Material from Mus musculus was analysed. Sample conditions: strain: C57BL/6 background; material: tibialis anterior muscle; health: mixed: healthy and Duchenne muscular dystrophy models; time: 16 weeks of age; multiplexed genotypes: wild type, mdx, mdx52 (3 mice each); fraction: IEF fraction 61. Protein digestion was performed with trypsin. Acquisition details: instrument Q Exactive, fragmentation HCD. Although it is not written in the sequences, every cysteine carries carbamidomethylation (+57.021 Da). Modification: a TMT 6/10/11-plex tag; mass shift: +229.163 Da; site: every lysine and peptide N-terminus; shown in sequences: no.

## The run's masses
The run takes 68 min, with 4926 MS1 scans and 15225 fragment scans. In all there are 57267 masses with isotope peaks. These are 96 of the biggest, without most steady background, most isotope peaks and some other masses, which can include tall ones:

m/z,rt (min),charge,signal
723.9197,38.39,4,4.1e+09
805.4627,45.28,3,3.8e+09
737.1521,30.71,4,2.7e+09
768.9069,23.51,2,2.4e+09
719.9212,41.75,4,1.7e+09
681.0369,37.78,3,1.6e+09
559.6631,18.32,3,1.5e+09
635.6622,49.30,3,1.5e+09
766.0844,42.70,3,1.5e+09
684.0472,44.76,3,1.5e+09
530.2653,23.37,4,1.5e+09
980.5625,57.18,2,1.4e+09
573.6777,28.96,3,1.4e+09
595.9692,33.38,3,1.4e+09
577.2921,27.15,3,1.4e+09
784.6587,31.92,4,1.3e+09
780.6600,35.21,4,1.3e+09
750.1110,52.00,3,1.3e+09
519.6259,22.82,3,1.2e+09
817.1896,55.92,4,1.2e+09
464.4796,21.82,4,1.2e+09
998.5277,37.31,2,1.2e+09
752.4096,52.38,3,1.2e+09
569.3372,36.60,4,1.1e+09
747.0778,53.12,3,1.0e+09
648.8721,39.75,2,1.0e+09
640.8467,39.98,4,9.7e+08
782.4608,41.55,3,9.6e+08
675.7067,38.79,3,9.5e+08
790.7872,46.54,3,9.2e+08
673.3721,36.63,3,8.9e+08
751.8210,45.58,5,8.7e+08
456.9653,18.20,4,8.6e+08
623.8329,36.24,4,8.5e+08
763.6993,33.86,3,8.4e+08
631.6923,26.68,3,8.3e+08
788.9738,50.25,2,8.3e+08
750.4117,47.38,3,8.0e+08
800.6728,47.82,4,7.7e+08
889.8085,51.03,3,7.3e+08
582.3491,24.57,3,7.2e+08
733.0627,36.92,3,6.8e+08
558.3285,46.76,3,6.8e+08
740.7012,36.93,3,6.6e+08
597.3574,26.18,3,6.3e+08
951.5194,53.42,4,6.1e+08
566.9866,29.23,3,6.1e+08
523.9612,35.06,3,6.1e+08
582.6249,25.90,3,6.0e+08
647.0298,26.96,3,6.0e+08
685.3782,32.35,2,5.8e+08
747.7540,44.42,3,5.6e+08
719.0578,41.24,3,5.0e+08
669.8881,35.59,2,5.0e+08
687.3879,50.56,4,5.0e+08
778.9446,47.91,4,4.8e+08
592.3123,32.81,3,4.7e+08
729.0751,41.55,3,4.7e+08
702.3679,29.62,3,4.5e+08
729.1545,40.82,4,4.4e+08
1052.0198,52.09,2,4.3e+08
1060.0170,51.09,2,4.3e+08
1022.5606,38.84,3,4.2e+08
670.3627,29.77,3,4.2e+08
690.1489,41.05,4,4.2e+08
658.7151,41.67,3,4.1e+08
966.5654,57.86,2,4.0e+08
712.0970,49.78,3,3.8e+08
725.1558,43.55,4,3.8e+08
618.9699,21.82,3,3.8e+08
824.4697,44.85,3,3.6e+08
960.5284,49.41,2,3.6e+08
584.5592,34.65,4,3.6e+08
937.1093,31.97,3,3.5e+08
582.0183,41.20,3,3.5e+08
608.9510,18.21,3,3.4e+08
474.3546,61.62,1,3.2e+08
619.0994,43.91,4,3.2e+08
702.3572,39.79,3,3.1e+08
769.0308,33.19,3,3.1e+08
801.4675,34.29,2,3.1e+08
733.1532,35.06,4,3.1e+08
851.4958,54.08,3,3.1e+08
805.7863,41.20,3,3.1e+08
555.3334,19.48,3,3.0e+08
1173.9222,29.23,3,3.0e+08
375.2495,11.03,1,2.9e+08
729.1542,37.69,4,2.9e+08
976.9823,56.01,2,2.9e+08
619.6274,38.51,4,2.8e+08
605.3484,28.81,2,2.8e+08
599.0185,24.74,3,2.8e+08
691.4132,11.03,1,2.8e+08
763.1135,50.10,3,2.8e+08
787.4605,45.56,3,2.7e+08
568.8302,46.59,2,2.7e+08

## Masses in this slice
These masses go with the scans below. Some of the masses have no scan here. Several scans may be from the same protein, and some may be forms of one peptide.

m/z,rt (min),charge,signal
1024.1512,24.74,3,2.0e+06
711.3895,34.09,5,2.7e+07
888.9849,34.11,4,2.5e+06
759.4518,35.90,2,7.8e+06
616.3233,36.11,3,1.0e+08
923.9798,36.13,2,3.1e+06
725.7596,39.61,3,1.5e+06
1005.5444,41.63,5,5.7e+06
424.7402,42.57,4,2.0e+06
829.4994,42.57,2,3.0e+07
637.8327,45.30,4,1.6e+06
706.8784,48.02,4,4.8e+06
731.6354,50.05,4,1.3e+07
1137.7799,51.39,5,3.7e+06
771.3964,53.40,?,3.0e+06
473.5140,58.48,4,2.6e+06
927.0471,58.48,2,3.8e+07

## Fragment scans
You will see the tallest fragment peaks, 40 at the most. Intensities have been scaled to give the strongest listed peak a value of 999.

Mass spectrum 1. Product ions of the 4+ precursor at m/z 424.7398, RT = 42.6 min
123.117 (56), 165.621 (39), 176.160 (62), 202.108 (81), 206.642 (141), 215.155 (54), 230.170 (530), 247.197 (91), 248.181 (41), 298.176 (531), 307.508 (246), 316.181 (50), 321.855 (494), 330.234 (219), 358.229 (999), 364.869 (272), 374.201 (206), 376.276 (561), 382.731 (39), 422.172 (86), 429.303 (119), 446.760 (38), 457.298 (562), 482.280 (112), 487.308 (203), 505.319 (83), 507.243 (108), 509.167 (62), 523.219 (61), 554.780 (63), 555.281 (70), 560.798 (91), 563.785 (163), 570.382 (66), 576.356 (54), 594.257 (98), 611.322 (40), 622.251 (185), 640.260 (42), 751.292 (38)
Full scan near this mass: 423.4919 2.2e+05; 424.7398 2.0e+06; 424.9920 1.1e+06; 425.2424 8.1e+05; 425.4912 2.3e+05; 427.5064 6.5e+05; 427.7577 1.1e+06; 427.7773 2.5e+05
Match: QVLLAQAEAEK, carrying a calcium ion in place of two protons (+37.947 Da) at an undetermined site
Probability: 90%
From: Flotillin-2 (Flot2, Q60634)
Annotation:
376.276  y1
505.319  y2
576.356  y3
507.243  y7^2+
563.785  y8^2+
358.229  b1
457.298  b2
570.382  b3
487.308  y2-H2O
554.780  y8-H2O^2+
611.322  y9-H2O^2+
330.234  a1
429.303  a2
230.170  whole tag
555.281  y8-H2O^2+ iso1

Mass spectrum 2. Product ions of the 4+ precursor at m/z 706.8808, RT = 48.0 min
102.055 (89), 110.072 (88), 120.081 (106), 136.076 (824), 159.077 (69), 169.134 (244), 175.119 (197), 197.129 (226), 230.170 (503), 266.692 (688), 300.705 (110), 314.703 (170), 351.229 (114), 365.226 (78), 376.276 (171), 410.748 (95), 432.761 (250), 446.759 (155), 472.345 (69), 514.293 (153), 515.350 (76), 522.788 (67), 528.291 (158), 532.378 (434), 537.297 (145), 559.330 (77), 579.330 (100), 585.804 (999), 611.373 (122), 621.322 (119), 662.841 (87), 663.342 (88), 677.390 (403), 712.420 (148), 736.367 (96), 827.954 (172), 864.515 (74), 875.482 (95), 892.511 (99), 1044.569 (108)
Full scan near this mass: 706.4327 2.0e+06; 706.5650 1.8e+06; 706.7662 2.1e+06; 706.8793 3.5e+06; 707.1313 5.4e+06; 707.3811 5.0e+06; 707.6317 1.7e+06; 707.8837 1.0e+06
Match: RLETYYN(deam)ATEPVISFYDKR
Probability: 99%
From: Adenylate kinase isoenzyme 1 (Ak1, Q9R0Y5)
Annotation:
175.119  y1
532.378  y2
266.692  y2^2+
1044.569  y6
522.788  y6^2+
579.330  y7^2+
677.390  y9^2+
827.954  y12^2+
314.703  b3^2+
365.226  b4^2+
892.511  b5
446.759  b5^2+
528.291  b6^2+
585.804  b7^2+
621.322  b8^2+
736.367  b10^2+
515.350  y2-NH3
611.373  b3-NH3
712.420  b4-NH3
875.482  b5-NH3
662.841  b9-H2O^2+
864.515  a5
169.134  internal-PV-CO
197.129  internal-PV
102.055  immonium E
120.081  immonium F
136.076  immonium Y
230.170  whole tag
663.342  b9-H2O^2+ iso1

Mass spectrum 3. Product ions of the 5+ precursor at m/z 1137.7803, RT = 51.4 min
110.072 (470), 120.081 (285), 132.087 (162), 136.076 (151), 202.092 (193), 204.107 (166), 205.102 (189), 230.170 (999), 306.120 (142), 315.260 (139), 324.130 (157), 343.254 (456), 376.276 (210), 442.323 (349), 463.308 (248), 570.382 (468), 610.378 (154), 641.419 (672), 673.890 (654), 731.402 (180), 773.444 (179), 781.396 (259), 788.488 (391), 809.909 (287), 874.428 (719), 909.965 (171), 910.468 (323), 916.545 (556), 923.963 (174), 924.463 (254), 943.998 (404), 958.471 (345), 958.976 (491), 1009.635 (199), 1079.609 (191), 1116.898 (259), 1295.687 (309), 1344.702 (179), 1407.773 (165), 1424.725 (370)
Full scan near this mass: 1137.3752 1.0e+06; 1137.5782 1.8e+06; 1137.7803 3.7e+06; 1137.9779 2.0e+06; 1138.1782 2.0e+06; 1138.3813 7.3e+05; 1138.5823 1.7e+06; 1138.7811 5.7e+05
Match: no peptide assigned

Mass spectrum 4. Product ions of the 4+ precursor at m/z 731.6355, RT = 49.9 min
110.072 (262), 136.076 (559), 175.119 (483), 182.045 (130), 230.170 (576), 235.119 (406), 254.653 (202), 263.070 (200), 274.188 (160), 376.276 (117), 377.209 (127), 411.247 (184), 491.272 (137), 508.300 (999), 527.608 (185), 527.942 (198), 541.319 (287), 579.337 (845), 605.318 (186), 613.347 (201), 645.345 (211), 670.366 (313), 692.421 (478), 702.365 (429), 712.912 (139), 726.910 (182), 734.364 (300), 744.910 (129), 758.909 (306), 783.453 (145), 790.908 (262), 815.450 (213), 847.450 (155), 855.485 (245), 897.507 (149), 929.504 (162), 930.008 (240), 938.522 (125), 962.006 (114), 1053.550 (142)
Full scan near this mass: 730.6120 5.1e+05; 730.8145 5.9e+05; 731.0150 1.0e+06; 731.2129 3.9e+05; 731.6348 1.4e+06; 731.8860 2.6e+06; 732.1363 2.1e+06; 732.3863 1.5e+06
Match: M(diox)LDEMKDNLLLDM(ox)YLAPHVR
Probability: 55%
Could also be: MLDEM(diox)KDNLLLDM(ox)YLAPHVR [30%]
From: COP9 signalosome complex subunit 1 (Gps1, Q99LD4)
Annotation (top candidate):
175.119  y1
274.188  y2
411.247  y3
508.300  y4
254.653  y4^2+
579.337  y5
692.421  y6
855.485  y7
605.318  y18^4+
734.364  b8^2+
790.908  b9^2+
847.450  b10^2+
491.272  y4-NH3
938.522  y8-CH4SO
1053.550  y9-CH4SO
235.119  internal-PH
263.070  internal-DM(ox)
110.072  immonium H
136.076  immonium Y
230.170  whole tag

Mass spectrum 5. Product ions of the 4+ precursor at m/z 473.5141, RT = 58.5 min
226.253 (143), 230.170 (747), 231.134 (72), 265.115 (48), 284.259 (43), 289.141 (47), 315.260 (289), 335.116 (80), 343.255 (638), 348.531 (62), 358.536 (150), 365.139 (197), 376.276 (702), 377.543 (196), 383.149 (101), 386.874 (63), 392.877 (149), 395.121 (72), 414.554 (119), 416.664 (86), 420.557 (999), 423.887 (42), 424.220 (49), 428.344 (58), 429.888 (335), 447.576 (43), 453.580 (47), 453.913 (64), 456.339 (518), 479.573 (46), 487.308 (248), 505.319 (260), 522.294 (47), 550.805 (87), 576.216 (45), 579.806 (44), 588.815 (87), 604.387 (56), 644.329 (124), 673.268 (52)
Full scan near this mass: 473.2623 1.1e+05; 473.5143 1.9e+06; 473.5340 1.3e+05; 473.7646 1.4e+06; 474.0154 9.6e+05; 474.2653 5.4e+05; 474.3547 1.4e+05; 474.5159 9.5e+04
Match: IIPYLSFGEVEK with a calcium ion in place of two protons (+37.947 Da); the site is not settled
Probability: 40%
From: E3 ubiquitin-protein ligase UBR4 (Ubr4, A2AN08), if the peptide is right
Annotation:
376.276  y1
505.319  y2
604.387  y3
343.255  b1
456.339  b2
487.308  y2-H2O
315.260  a1
428.344  a2
230.170  whole tag

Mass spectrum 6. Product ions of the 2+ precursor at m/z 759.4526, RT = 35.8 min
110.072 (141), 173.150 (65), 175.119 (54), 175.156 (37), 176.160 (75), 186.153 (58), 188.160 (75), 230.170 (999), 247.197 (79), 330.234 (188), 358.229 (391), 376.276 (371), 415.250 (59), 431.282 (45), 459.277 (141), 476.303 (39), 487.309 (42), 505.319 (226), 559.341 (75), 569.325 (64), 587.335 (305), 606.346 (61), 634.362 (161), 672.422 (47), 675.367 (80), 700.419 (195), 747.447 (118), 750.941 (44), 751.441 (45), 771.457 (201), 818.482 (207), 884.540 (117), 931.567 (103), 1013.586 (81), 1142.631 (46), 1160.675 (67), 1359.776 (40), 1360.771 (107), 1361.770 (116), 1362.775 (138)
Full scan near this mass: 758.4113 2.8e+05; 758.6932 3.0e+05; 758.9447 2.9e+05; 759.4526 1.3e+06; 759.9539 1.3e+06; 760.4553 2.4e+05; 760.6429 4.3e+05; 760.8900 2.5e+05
Match: QTQLALEEK
Probability: 99%
From: Plasmalemma vesicle-associated protein (Plvap, Q91VC4)
Annotation:
376.276  y1
505.319  y2
634.362  y3
747.447  y4
818.482  y5
931.567  y6
1160.675  y8
358.229  b1
459.277  b2
587.335  b3
700.419  b4
771.457  b5
884.540  b6
1013.586  b7
1142.631  b8
487.309  y2-H2O
569.325  b3-H2O
330.234  a1
431.282  a2
559.341  a3
672.422  a4
750.941  precursor-NH3^2+
230.170  whole tag
751.441  precursor-NH3^2+ iso1

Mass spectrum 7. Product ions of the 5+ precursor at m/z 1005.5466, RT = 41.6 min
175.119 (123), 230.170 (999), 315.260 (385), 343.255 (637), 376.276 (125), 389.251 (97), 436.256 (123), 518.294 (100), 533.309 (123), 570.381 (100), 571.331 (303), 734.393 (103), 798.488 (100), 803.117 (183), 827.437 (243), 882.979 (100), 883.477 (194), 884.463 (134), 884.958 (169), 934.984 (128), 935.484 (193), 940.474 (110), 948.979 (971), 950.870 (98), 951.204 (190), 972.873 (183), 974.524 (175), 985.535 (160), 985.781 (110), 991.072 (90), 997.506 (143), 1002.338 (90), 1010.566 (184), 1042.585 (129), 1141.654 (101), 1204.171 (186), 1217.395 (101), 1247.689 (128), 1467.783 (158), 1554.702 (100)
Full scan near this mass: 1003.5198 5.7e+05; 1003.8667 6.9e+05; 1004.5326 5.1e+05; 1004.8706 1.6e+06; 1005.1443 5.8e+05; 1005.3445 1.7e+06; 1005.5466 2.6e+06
Match: LPVNSGVEVEREDNEPPPLQVSPTSKPTVPNDKHEEITR via the M+2 peak
Probability: 90%
From: Cardiomyopathy-associated protein 5 (Cmya5, E9QLJ0)
Annotation:
175.119  y1
389.251  y3
518.294  y4
1141.654  y7
571.331  y7^2+
1467.783  y10
734.393  y10^2+
882.979  y13^2+
1204.171  y17^2+
803.117  y17^3+
1247.689  y18^2+
1042.585  y24^3+
343.255  b1
827.437  b13^2+
884.463  b14^2+
948.979  b15^2+
997.506  b16^2+
940.474  b15-NH3^2+
315.260  a1
436.256  internal-PPLQ
533.309  internal-PPPLQ
230.170  whole tag
883.477  y13^2+ iso1
884.958  b14^2+ iso1

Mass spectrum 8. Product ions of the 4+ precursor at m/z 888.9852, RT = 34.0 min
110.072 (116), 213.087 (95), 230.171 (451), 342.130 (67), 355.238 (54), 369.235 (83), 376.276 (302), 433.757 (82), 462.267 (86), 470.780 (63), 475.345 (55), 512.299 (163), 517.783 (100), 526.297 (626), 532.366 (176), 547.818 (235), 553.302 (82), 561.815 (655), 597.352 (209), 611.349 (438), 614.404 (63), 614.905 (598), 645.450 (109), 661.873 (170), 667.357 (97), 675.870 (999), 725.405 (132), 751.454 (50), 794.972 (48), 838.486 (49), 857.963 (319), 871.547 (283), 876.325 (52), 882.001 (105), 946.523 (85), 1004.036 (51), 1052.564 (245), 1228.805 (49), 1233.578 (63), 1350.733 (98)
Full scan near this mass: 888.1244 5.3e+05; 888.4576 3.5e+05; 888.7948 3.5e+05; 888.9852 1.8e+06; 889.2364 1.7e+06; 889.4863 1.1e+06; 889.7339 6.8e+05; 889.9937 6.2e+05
Match: RTLHEGQAVEVPDESSSSADKPELGVK
Probability: 99%
From: Cardiomyopathy-associated protein 5 (Cmya5, E9QLJ0)
Annotation:
376.276  y1
475.345  y2
532.366  y3
645.450  y4
871.547  y6
1228.805  y7
614.905  y7^2+
751.454  y10^2+
794.972  y11^2+
838.486  y12^2+
882.001  y13^2+
946.523  y14^2+
1004.036  y15^2+
1052.564  y16^2+
369.235  b4^2+
433.757  b5^2+
462.267  b6^2+
526.297  b7^2+
561.815  b8^2+
611.349  b9^2+
1350.733  b10
675.870  b10^2+
725.405  b11^2+
517.783  b7-NH3^2+
553.302  b8-NH3^2+
667.357  b10-NH3^2+
213.087  internal-PD
342.130  internal-PDE
110.072  immonium H
230.171  whole tag

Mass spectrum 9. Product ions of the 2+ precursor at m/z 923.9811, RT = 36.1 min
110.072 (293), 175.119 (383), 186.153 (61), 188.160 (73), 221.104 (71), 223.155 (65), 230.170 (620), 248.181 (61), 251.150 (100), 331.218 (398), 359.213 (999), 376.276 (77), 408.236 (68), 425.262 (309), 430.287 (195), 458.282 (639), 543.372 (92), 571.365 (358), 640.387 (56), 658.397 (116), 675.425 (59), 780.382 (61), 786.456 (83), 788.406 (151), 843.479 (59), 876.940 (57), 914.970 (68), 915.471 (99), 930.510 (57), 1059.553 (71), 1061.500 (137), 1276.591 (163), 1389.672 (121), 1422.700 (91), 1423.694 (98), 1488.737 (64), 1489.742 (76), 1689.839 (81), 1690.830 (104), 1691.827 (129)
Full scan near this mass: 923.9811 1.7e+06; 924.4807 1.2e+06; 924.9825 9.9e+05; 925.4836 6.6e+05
Match: EVLSQGSESFEHIR
Probability: 99%
From: Cardiomyopathy-associated protein 5 (Cmya5, E9QLJ0)
Annotation:
175.119  y1
425.262  y3
788.406  y6
1061.500  y9
1276.591  y11
1389.672  y12
1488.737  y13
359.213  b1
458.282  b2
571.365  b3
658.397  b4
786.456  b5
843.479  b6
930.510  b7
1059.553  b8
1422.700  b11
780.382  b12^2+
408.236  y3-NH3
640.387  b4-H2O
331.218  a1
430.287  a2
543.372  a3
914.970  precursor-H2O^2+
915.471  precursor-NH3^2+
223.155  internal-HI-CO
251.150  internal-HI
110.072  immonium H
230.170  whole tag
1423.694  b11 iso1
1489.742  y13 iso1

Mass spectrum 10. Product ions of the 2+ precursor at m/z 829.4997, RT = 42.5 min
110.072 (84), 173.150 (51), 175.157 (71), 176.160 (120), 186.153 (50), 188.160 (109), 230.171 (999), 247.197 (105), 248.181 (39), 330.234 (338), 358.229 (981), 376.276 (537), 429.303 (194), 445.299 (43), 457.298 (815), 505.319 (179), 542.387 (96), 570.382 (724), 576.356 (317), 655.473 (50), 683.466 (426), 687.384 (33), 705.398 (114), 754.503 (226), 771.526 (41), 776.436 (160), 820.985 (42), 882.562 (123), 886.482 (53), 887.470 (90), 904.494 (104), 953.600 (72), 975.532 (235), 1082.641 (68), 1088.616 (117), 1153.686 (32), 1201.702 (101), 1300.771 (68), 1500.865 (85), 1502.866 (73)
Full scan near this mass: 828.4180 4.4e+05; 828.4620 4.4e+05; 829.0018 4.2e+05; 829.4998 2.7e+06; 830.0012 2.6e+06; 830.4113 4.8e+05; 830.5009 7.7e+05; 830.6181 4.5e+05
Against scan 1, this peptide measures about 37.95 Da lighter. Shared peaks include scan 1's b1, b2, b3, y1, y2 and y3.
Match: QVLLAQAEAEK
Probability: 99%
From: Flotillin-2 (Flot2, Q60634)
Annotation:
376.276  y1
505.319  y2
576.356  y3
705.398  y4
776.436  y5
904.494  y6
975.532  y7
1088.616  y8
1201.702  y9
1300.771  y10
358.229  b1
457.298  b2
570.382  b3
683.466  b4
754.503  b5
882.562  b6
953.600  b7
1082.641  b8
1153.686  b9
687.384  y4-H2O
886.482  y6-H2O
887.470  y6-NH3
330.234  a1
429.303  a2
542.387  a3
655.473  a4
820.985  precursor-NH3^2+
230.171  whole tag

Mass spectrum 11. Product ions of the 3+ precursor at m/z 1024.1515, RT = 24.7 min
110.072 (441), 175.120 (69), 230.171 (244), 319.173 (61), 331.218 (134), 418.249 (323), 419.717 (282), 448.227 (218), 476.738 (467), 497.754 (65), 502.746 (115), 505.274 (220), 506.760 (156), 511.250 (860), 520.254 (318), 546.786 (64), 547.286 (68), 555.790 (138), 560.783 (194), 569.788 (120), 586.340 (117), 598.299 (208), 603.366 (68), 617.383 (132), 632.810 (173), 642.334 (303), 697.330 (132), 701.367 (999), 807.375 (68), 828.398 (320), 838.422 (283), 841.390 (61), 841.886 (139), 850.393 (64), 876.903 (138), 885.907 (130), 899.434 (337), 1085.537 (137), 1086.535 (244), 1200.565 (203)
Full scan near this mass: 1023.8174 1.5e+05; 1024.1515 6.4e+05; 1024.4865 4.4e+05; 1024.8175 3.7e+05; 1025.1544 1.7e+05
Match: TSPADHGGSVGSESGGSAVDSVAGEHSVSGR via the M+1 peak
Probability: 99%
From: E3 ubiquitin-protein ligase UBR4 (Ubr4, A2AN08)
Annotation:
175.120  y1
319.173  y3
505.274  y5
642.334  y6
828.398  y8
899.434  y9
1085.537  y11
1200.565  y12
331.218  b1
418.249  b2
586.340  b4
701.367  b5
838.422  b6
419.717  b6^2+
448.227  b7^2+
476.738  b8^2+
520.254  b9^2+
569.788  b10^2+
598.299  b11^2+
850.393  b17^2+
885.907  b18^2+
511.250  b9-H2O^2+
560.783  b10-H2O^2+
632.810  b12-H2O^2+
697.330  b13-H2O^2+
841.390  b17-H2O^2+
876.903  b18-H2O^2+
110.072  immonium H
230.171  whole tag
841.886  b17-H2O^2+ iso1
1086.535  y11 iso1

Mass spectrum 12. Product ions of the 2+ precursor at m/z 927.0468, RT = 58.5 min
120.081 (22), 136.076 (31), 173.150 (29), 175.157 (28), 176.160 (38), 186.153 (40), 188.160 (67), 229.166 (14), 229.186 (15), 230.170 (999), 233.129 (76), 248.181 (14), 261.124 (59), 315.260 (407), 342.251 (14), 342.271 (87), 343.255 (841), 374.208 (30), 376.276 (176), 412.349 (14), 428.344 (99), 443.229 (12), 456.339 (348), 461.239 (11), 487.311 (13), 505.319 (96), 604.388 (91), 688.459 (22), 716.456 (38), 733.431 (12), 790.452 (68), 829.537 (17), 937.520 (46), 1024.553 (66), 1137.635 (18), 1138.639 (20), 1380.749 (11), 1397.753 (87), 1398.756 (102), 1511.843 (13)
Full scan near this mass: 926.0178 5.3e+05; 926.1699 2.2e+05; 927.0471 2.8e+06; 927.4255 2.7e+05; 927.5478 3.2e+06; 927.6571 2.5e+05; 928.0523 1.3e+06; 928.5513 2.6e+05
Match: IIPYLSFGEVEK
Probability: 99%
From: E3 ubiquitin-protein ligase UBR4 (Ubr4, A2AN08)
Annotation:
376.276  y1
505.319  y2
604.388  y3
733.431  y4
790.452  y5
937.520  y6
1024.553  y7
1137.635  y8
1397.753  y10
343.255  b1
456.339  b2
716.456  b4
829.537  b5
487.311  y2-H2O
315.260  a1
428.344  a2
688.459  a4
233.129  internal-PY-CO
261.124  internal-PY
374.208  internal-IPY
461.239  internal-PYLS
120.081  immonium F
136.076  immonium Y
230.170  whole tag
1138.639  y8 iso1
1398.756  y10 iso1

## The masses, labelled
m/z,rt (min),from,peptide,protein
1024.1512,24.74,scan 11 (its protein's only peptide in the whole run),TSPADHGGSVGSESGGSAVDSVAGEHSVSGR via the M+1 peak,Ubr4 (rests on one peptide)
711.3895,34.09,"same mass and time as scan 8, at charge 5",RTLHEGQAVEVPDESSSSADKPELGVK,Cmya5
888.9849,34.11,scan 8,RTLHEGQAVEVPDESSSSADKPELGVK,Cmya5
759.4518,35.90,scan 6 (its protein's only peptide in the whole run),QTQLALEEK,Plvap (rests on one peptide)
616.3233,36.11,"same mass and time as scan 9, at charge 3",EVLSQGSESFEHIR,Cmya5
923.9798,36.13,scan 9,EVLSQGSESFEHIR,Cmya5
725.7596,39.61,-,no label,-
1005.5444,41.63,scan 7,LPVNSGVEVEREDNEPPPLQVSPTSKPTVPNDKHEEITR via the M+2 peak,Cmya5
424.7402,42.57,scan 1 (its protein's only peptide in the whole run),QVLLAQAEAEK + a calcium ion in place of two protons (+37.947 Da) (site open),Flot2 (rests on one peptide)
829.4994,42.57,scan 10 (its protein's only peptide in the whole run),QVLLAQAEAEK,Flot2 (rests on one peptide)
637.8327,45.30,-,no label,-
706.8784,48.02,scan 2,RLETYYN(deam)ATEPVISFYDKR,Ak1
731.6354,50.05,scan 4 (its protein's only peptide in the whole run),M(diox)LDEMKDNLLLDM(ox)YLAPHVR (site uncertain),Gps1 (rests on one peptide)
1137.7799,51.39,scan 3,no label,-
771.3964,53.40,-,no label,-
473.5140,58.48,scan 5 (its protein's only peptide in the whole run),IIPYLSFGEVEK with a calcium ion in place of two protons (+37.947 Da) (unlocalised) (only a guess),"Ubr4, if the peptide is right (rests on one peptide)"
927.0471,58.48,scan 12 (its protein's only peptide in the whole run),IIPYLSFGEVEK,Ubr4 (rests on one peptide)

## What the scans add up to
- Scans 7, 8 and 9: 3 peptides of Cardiomyopathy-associated protein 5 (Cmya5, E9QLJ0). These scans cover residues 1527-1565, 1704-1730 and 3059-3072 of its 3676 residues.
- Scans 11 and 12: 2 peptides of E3 ubiquitin-protein ligase UBR4 (Ubr4, A2AN08). These scans cover residues 2881-2911 and 4616-4627 of its 5180 residues. Scan 5 may belong here too.